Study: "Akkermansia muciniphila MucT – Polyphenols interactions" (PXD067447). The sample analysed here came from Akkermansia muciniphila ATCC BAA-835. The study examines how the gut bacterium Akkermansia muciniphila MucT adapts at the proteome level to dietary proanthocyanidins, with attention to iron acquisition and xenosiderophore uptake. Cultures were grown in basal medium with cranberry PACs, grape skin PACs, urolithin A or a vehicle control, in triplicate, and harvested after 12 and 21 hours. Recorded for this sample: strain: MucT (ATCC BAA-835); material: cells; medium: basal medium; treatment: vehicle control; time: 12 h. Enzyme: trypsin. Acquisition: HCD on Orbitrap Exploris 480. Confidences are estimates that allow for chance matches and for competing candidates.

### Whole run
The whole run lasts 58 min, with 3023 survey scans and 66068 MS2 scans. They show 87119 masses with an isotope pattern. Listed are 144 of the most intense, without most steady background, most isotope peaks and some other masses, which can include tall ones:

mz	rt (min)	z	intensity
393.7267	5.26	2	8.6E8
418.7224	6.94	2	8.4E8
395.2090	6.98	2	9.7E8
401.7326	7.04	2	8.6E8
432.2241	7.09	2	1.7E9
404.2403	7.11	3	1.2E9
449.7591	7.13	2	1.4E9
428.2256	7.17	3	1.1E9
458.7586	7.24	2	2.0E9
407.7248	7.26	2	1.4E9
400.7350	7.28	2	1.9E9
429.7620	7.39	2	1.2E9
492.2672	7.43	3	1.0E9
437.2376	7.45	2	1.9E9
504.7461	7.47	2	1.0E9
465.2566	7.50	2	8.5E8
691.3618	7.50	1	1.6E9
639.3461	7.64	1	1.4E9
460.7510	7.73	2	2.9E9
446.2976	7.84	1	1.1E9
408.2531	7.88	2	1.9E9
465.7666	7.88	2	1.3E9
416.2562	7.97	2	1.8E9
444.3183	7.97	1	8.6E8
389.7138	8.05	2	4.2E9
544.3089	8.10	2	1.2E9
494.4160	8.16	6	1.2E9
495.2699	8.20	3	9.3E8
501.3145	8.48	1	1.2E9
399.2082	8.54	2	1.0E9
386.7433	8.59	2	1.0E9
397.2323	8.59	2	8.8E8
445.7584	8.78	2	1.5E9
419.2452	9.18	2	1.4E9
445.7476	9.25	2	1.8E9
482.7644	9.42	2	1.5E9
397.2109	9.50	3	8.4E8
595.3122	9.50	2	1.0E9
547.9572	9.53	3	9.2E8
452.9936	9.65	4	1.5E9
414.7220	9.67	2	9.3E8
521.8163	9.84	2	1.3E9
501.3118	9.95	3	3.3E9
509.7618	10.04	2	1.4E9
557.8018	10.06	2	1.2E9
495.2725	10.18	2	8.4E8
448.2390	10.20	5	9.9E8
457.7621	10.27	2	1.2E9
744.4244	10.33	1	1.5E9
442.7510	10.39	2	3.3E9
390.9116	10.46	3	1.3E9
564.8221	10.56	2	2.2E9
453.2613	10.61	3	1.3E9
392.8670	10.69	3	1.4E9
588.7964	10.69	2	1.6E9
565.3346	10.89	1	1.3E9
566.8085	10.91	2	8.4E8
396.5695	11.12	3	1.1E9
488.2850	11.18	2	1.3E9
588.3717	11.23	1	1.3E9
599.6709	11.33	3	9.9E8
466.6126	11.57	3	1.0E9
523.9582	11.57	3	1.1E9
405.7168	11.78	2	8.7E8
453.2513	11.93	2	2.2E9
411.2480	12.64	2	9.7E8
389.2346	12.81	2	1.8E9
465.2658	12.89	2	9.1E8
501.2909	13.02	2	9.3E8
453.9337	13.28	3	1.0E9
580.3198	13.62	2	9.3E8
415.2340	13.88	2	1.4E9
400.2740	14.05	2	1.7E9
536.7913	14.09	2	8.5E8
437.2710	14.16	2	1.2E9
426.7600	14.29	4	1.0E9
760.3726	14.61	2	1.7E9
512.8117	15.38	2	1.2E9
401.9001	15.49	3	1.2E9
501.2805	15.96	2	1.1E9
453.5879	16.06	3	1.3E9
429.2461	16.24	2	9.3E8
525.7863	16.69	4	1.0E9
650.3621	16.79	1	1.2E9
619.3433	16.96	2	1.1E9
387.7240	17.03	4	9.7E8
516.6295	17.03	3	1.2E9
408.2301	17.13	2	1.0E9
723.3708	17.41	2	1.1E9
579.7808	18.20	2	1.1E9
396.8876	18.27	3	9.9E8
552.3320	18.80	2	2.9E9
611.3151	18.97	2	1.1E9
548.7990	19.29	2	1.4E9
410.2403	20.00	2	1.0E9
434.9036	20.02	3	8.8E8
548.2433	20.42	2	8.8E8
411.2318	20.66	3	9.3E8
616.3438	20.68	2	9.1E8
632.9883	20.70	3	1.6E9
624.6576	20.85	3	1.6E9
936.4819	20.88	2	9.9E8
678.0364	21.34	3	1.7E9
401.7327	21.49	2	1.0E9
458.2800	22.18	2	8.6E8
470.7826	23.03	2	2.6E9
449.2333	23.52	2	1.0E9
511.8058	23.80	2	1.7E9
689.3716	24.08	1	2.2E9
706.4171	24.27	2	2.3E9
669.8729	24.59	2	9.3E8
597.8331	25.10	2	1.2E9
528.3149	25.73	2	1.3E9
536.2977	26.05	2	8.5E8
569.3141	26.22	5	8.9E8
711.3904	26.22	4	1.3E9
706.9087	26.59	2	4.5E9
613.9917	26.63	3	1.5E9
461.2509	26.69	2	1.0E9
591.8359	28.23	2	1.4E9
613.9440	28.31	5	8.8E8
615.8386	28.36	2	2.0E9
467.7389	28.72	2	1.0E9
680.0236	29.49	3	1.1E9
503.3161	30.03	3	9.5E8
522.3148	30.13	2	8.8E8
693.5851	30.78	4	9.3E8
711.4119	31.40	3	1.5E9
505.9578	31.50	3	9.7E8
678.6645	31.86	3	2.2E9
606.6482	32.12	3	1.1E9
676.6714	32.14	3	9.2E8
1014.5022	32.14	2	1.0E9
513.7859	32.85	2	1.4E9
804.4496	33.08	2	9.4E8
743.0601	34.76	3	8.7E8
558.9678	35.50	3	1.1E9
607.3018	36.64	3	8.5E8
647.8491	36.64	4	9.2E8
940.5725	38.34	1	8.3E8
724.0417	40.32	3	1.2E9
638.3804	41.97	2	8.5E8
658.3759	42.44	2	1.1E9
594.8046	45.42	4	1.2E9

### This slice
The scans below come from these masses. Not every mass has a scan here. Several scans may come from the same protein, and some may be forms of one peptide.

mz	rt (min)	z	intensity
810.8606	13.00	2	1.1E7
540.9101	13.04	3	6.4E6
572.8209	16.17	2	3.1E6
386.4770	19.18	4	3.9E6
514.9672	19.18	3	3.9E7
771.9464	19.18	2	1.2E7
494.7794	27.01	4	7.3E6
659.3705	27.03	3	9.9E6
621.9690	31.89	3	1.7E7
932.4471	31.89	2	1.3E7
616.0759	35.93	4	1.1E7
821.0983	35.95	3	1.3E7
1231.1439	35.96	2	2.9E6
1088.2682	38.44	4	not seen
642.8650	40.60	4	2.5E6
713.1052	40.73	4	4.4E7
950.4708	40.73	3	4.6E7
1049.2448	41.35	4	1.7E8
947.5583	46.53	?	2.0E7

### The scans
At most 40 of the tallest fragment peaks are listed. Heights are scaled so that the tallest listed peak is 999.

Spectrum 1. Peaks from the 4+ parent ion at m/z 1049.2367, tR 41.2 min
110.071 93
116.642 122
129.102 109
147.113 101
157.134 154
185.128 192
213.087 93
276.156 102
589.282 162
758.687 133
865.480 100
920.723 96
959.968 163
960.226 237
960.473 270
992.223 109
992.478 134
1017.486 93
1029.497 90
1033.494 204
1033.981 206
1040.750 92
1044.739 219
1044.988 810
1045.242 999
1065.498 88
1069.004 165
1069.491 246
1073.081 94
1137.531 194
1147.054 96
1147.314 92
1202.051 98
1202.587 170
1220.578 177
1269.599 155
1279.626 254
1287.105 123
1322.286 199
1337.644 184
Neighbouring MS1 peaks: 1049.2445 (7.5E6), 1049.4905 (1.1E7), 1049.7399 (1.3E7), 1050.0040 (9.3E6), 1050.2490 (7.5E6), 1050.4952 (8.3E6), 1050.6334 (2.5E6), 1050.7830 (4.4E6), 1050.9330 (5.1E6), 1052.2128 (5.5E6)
Identified fragments:
m/z 147.11: y1
m/z 276.16: y2
m/z 589.28: y5
m/z 1033.49: y17++
m/z 1069.00: y18++
m/z 1137.53: y19++
m/z 758.69: y19+++
m/z 1202.05: y20++
m/z 1287.11: y22++
m/z 1029.50: b19++
m/z 129.10: y1-H2O
m/z 213.09: b2-H2O
m/z 1044.74: parent-H2O++++
m/z 1044.99: parent-NH3++++
m/z 110.07: immonium H
m/z 1045.24: parent-NH3++++ 13C
Potential peptides:
  ETASFEALRPSSDMVGLEHAFNLATRENEEWSPSEEK: tentative, 60%

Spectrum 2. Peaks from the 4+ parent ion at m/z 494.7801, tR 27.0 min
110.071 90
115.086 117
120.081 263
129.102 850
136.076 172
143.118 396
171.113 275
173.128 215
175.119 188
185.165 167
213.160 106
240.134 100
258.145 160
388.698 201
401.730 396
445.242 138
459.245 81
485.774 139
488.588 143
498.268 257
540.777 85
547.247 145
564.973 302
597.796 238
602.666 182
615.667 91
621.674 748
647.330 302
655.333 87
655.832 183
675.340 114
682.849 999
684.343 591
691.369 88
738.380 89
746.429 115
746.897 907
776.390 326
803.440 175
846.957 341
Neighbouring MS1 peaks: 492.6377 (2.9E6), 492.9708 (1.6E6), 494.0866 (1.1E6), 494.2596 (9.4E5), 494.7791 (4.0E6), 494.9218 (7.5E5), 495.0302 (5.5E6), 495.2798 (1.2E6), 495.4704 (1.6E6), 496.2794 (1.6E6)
Identified fragments:
m/z 175.12: y1
m/z 401.73: y6++
m/z 459.25: y7++
m/z 540.78: y8++
m/z 597.80: y9++
m/z 647.33: y10++
m/z 682.85: y11++
m/z 746.90: y12++
m/z 498.27: y12+++
m/z 803.44: y13++
m/z 846.96: y14++
m/z 564.97: y14+++
m/z 602.67: y15+++
m/z 621.67: y16+++
m/z 171.11: b2
m/z 738.38: y12-NH3++
m/z 143.12: a2
m/z 240.13: internal-GLS-H2O
m/z 258.15: internal-GLS
m/z 136.08: immonium Y
Potential peptides:
  IGLSIKAVNYDTEQLRR: firm, 99%

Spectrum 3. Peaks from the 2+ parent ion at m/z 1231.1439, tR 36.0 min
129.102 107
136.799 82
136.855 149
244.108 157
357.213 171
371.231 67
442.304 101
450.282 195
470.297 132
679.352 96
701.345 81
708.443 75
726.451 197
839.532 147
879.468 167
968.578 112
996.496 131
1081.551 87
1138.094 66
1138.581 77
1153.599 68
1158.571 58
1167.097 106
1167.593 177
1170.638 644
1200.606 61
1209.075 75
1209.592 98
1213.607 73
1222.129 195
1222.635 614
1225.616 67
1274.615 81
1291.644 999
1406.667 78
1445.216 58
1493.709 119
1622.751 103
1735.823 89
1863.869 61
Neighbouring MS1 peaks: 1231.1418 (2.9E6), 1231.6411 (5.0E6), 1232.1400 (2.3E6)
Identified fragments:
m/z 450.28: y3
m/z 679.35: y5
m/z 879.47: y7
m/z 1291.64: y10
m/z 1406.67: y11
m/z 1493.71: y12
m/z 1622.75: y13
m/z 1735.82: y14
m/z 1863.87: y15
m/z 996.50: y16++
m/z 1081.55: y18++
m/z 1138.09: y19++
m/z 357.21: b4
m/z 470.30: b5
m/z 726.45: b7
m/z 839.53: b8
m/z 968.58: b9
m/z 1170.64: b11
m/z 129.10: y1-H2O
m/z 1274.62: y10-NH3
m/z 708.44: b7-H2O
m/z 1153.60: b11-NH3
m/z 442.30: a5
m/z 1222.13: parent-H2O++
m/z 1222.64: parent-NH3++
m/z 371.23: internal-SLGI
Potential peptides:
  VSLGIKQLESDPWESINDRFK: firm, 99%

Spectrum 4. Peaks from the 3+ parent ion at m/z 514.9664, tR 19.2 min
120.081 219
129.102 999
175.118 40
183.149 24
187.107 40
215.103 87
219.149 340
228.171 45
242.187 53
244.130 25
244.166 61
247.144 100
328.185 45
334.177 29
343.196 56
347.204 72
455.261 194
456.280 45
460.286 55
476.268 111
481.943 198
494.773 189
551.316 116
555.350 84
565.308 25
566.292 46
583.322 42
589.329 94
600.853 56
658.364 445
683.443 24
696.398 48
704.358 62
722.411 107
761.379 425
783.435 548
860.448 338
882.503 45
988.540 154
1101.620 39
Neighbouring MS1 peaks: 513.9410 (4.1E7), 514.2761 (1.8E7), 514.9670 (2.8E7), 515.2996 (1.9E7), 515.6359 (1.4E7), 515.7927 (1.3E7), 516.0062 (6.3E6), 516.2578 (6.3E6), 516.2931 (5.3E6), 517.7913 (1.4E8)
Identified fragments:
m/z 175.12: y1
m/z 347.20: y3
m/z 460.29: y4
m/z 589.33: y5
m/z 704.36: y6
m/z 761.38: y7
m/z 860.45: y8
m/z 988.54: y9
m/z 494.77: y9++
m/z 1101.62: y10
m/z 551.32: y10++
m/z 600.85: y11++
m/z 658.36: y12++
m/z 722.41: y13++
m/z 481.94: y13+++
m/z 228.17: b2
m/z 343.20: b3
m/z 555.35: b5
m/z 683.44: b6
m/z 187.11: internal-DV-CO
m/z 215.10: internal-DV
m/z 242.19: internal-IK
m/z 244.13: internal-KD
m/z 328.19: internal-DVI
m/z 456.28: internal-KDVI
Potential peptides:
  VKDVIKVGDEITAR: firm, 99%
Looks chimeric with: FVSLQPNPK, charge 2, m/z 515.29; its peaks: y2 244.17, b2 247.14, b3 334.18, y4 455.26, y5 583.32, y6 696.40, y7 783.44, y8 882.50

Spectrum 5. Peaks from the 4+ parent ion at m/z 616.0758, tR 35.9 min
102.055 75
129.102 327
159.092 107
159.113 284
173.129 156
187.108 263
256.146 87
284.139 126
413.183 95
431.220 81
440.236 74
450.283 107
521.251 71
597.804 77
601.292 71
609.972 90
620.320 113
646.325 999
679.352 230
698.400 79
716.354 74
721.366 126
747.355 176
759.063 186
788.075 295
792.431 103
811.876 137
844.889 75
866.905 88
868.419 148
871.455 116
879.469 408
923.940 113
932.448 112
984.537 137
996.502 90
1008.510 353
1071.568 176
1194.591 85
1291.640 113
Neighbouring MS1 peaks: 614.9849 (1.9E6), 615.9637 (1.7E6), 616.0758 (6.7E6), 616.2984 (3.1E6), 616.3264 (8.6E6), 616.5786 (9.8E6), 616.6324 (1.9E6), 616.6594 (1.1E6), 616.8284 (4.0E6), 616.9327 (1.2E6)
Same neutral mass as scan 3, in a different charge state and at about the same time. Recurring here: that scan's y3, y5, y7, y10 and y16++.
Identified fragments:
m/z 450.28: y3
m/z 679.35: y5
m/z 792.43: y6
m/z 879.47: y7
m/z 440.24: y7++
m/z 1008.51: y8
m/z 1194.59: y9
m/z 597.80: y9++
m/z 1291.64: y10
m/z 646.33: y10++
m/z 431.22: y10+++
m/z 747.36: y12++
m/z 811.88: y13++
m/z 868.42: y14++
m/z 932.45: y15++
m/z 996.50: y16++
m/z 721.37: y18+++
m/z 759.06: y19+++
m/z 788.08: y20+++
m/z 187.11: b2
m/z 129.10: y1-H2O
m/z 923.94: y15-NH3++
m/z 159.11: a2
m/z 256.15: internal-PW-CO
m/z 284.14: internal-PW
m/z 413.18: internal-PWE
m/z 102.06: immonium E
m/z 159.09: immonium W
Potential peptides:
  VSLGIKQLESDPWESINDRFK: firm, 99%

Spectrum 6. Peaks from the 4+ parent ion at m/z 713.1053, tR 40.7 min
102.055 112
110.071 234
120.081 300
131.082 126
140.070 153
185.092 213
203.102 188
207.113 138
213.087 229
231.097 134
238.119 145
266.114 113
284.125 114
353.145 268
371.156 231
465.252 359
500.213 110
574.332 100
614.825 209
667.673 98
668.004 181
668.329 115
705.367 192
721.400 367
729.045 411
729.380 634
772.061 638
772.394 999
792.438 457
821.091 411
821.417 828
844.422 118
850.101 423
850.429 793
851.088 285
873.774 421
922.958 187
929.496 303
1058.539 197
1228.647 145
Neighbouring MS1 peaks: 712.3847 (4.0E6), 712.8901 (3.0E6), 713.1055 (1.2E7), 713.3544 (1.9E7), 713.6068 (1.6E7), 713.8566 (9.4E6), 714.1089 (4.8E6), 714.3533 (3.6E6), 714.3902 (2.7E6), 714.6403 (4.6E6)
Identified fragments:
m/z 574.33: y5
m/z 721.40: y6
m/z 792.44: y7
m/z 929.50: y8
m/z 465.25: y8++
m/z 1058.54: y9
m/z 1228.65: y11
m/z 614.83: y11++
m/z 922.96: y17++
m/z 667.67: y18+++
m/z 705.37: y19+++
m/z 729.05: y20+++
m/z 772.06: y21+++
m/z 821.09: y22+++
m/z 850.10: y23+++
m/z 873.77: y24+++
m/z 231.10: b2
m/z 213.09: b2-H2O
m/z 284.13: b3-H2O
m/z 371.16: b4-H2O
m/z 102.06: a1
m/z 203.10: a2
m/z 185.09: internal-PS
m/z 110.07: immonium H
m/z 120.08: immonium F
m/z 668.00: y18+++ 13C
m/z 729.38: y20+++ 13C
m/z 772.39: y21+++ 13C
m/z 850.43: y23+++ 13C
Potential peptides:
  ETASFEALRPSSDMVGLEHAFNLATR: firm, 99%

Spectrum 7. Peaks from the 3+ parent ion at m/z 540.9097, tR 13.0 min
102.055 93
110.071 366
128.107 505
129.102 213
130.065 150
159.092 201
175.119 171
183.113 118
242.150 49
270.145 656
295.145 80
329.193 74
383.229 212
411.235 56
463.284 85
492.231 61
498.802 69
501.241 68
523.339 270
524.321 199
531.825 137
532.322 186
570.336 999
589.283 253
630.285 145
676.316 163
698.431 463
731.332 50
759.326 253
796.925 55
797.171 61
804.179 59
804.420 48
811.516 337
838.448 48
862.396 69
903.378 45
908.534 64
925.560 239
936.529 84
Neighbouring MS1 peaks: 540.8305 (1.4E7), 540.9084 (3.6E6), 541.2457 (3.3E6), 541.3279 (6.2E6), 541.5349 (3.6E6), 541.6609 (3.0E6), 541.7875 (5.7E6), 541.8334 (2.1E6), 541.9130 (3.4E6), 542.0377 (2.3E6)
Identified fragments:
m/z 492.23: y4
m/z 589.28: y5
m/z 295.15: y5++
m/z 676.32: y6
m/z 862.40: y7
m/z 501.24: b4
m/z 630.29: b5
m/z 759.33: b6
m/z 129.10: y1-H2O
m/z 731.33: a6
m/z 102.06: immonium E
m/z 159.09: immonium W
Potential peptides:
  TRENEEWSPSEEK: firm, 99%

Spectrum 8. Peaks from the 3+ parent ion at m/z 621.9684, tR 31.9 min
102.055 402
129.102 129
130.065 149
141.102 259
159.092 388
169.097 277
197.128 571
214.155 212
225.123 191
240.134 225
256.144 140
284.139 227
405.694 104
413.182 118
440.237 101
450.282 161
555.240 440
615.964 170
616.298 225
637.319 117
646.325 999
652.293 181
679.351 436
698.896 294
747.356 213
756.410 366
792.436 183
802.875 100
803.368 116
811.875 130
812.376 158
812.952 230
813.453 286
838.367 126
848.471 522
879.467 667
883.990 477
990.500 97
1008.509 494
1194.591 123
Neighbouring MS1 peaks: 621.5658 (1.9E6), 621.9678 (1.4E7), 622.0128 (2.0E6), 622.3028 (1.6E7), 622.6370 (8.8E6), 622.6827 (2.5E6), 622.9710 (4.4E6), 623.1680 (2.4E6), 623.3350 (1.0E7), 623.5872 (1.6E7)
Against scan 3, the neutral mass is about 597.39 Da lighter. Recurring here: that scan's y3, y5 and y7.
Identified fragments:
m/z 450.28: y3
m/z 679.35: y5
m/z 792.44: y6
m/z 879.47: y7
m/z 440.24: y7++
m/z 1008.51: y8
m/z 1194.59: y9
m/z 646.33: y10++
m/z 747.36: y12++
m/z 811.88: y13++
m/z 129.10: y1-H2O
m/z 990.50: y8-H2O
m/z 637.32: y10-H2O++
m/z 802.88: y13-H2O++
m/z 803.37: y13-NH3++
m/z 225.12: b2-NH3
m/z 555.24: b5-H2O
m/z 652.29: b6-H2O
m/z 838.37: b7-H2O
m/z 214.16: a2
m/z 615.96: parent-H2O+++
m/z 256.14: internal-PW-CO
m/z 284.14: internal-PW
m/z 413.18: internal-PWE
m/z 102.06: immonium E
m/z 159.09: immonium W
m/z 616.30: parent-H2O+++ 13C
m/z 812.38: y13++ 13C
Potential peptides:
  QLESDPWESINDRFK: firm, 99%

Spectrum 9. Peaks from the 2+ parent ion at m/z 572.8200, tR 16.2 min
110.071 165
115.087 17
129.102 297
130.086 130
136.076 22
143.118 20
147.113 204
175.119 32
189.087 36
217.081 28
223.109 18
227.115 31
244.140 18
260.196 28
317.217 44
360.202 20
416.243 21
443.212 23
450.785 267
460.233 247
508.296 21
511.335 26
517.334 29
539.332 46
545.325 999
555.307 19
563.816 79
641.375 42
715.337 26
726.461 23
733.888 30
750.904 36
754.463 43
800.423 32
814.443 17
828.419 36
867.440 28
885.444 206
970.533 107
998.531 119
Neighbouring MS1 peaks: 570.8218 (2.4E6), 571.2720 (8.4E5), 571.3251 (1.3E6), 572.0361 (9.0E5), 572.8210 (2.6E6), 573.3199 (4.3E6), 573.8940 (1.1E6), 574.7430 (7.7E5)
Identified fragments:
m/z 147.11: y1
m/z 260.20: y2
m/z 317.22: y3
m/z 517.33: y5
m/z 450.79: y8++
m/z 508.30: y9++
m/z 715.34: b6
m/z 828.42: b7
m/z 885.44: b8
m/z 998.53: b9
m/z 129.10: y1-H2O
m/z 130.09: y1-NH3
m/z 867.44: b8-H2O
m/z 217.08: a2
m/z 800.42: a7
m/z 970.53: a9
m/z 563.82: parent-H2O++
Potential peptides:
  EDQRVSLGIK: firm, 99%

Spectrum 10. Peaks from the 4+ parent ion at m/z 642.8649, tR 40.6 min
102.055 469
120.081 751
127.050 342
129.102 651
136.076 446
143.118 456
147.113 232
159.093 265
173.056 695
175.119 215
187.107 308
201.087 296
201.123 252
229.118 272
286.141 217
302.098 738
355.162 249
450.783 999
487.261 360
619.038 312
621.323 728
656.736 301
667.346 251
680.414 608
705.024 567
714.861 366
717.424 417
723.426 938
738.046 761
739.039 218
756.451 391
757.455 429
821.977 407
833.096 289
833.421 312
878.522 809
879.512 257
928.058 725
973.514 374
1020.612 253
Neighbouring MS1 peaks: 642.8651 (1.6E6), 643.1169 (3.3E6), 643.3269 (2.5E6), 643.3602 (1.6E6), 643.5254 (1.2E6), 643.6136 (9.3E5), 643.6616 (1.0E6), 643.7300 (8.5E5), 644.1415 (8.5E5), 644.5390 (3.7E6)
Identified fragments:
m/z 147.11: y1
m/z 450.78: y8++
m/z 757.46: y13++
m/z 821.98: y14++
m/z 878.52: y15++
m/z 928.06: y16++
m/z 619.04: y16+++
m/z 656.74: y17+++
m/z 680.41: y18+++
m/z 723.43: y19+++
m/z 756.45: y20+++
m/z 173.06: b2
m/z 302.10: b3
m/z 129.10: y1-H2O
m/z 187.11: internal-VS
m/z 201.09: internal-EA
m/z 201.12: internal-SL
m/z 229.12: internal-EV
m/z 102.06: immonium E
Potential peptides:
  GDEVEAIVLEIKKEDQRVSLGIK: firm, 99%

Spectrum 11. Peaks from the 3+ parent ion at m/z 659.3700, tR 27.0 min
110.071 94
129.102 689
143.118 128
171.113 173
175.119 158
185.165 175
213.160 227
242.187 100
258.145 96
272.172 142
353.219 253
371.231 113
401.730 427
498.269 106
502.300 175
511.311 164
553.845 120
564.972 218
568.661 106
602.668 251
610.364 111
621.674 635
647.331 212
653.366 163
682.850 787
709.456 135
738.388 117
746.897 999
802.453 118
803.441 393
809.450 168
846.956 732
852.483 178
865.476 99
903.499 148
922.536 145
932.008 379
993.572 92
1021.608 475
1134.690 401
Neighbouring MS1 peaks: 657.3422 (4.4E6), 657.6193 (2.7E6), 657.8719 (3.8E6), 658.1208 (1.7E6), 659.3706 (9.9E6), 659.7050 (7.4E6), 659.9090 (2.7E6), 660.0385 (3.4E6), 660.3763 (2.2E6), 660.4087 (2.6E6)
The same neutral mass as scan 2, at another charge and at about the same time. Shared peaks include scan 2's y10++, y11++, y12++, y13++, y14++, y14+++, y15+++ and y16+++.
Identified fragments:
m/z 175.12: y1
m/z 802.45: y6
m/z 401.73: y6++
m/z 647.33: y10++
m/z 682.85: y11++
m/z 746.90: y12++
m/z 803.44: y13++
m/z 846.96: y14++
m/z 564.97: y14+++
m/z 903.50: y15++
m/z 602.67: y15+++
m/z 932.01: y16++
m/z 621.67: y16+++
m/z 171.11: b2
m/z 371.23: b4
m/z 738.39: y12-NH3++
m/z 353.22: b4-H2O
m/z 143.12: a2
m/z 653.37: parent-H2O+++
m/z 242.19: internal-IK
m/z 258.15: internal-GLS
Potential peptides:
  IGLSIKAVNYDTEQLRR: firm, 99%

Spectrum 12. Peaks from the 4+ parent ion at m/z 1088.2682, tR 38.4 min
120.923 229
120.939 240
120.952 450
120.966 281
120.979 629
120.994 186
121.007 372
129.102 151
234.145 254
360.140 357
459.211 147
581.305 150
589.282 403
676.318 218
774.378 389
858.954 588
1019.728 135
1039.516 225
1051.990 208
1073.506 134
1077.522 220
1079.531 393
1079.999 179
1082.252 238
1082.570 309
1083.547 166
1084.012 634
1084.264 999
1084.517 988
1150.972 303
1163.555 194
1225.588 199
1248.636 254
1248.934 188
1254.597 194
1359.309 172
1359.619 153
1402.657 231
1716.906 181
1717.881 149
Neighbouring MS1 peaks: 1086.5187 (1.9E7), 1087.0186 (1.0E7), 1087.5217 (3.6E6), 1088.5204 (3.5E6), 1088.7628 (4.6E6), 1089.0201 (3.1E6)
Identified fragments:
m/z 589.28: y5
m/z 676.32: y6
m/z 581.31: b10++
m/z 774.38: b14++
m/z 1039.52: b28+++
m/z 1077.52: b29+++
m/z 1163.56: b31+++
m/z 1225.59: b32+++
m/z 1254.60: b33+++
m/z 129.10: y1-H2O
m/z 1084.01: parent-NH3++++
m/z 1084.26: parent-NH3++++ 13C
m/z 1084.52: parent-NH3++++ 13C2
Potential peptides:
  RETASFEALRPSSDMVGLEHAFNLATRENEEWSPSEEK: tentative, 60%

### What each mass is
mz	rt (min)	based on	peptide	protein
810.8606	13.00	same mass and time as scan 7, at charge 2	TRENEEWSPSEEK	30S ribosomal protein S1 (B2UME1)
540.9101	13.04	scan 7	TRENEEWSPSEEK	30S ribosomal protein S1 (B2UME1)
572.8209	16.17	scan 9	EDQRVSLGIK	30S ribosomal protein S1 (B2UME1)
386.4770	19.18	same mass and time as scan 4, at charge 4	VKDVIKVGDEITAR	30S ribosomal protein S1 (B2UME1)
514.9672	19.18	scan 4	VKDVIKVGDEITAR	30S ribosomal protein S1 (B2UME1)
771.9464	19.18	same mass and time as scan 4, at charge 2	VKDVIKVGDEITAR	30S ribosomal protein S1 (B2UME1)
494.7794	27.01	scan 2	IGLSIKAVNYDTEQLRR	30S ribosomal protein S1 (B2UME1)
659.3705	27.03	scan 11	IGLSIKAVNYDTEQLRR	30S ribosomal protein S1 (B2UME1)
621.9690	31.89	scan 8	QLESDPWESINDRFK	30S ribosomal protein S1 (B2UME1)
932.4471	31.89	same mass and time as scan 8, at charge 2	QLESDPWESINDRFK	30S ribosomal protein S1 (B2UME1)
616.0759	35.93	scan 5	VSLGIKQLESDPWESINDRFK	30S ribosomal protein S1 (B2UME1)
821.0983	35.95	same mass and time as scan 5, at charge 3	VSLGIKQLESDPWESINDRFK	30S ribosomal protein S1 (B2UME1)
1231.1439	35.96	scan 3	VSLGIKQLESDPWESINDRFK	30S ribosomal protein S1 (B2UME1)
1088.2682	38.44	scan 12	RETASFEALRPSSDMVGLEHAFNLATRENEEWSPSEEK (uncertain)	30S ribosomal protein S1 (B2UME1), if the peptide is right
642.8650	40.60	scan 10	GDEVEAIVLEIKKEDQRVSLGIK	30S ribosomal protein S1 (B2UME1)
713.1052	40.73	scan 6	ETASFEALRPSSDMVGLEHAFNLATR	30S ribosomal protein S1 (B2UME1)
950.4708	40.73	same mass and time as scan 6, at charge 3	ETASFEALRPSSDMVGLEHAFNLATR	30S ribosomal protein S1 (B2UME1)
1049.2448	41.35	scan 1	ETASFEALRPSSDMVGLEHAFNLATRENEEWSPSEEK (uncertain)	30S ribosomal protein S1 (B2UME1), if the peptide is right
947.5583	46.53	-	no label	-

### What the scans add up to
- Scans 2, 3, 4, 5, 6, 7, 8, 9, 10 and 11: 8 peptides of 30S ribosomal protein S1 (Amuc_0247, B2UME1). These scans cover residues 406-443, 485-498 and 509-562 of its 562 residues. Scans 1 and 12 may belong here too.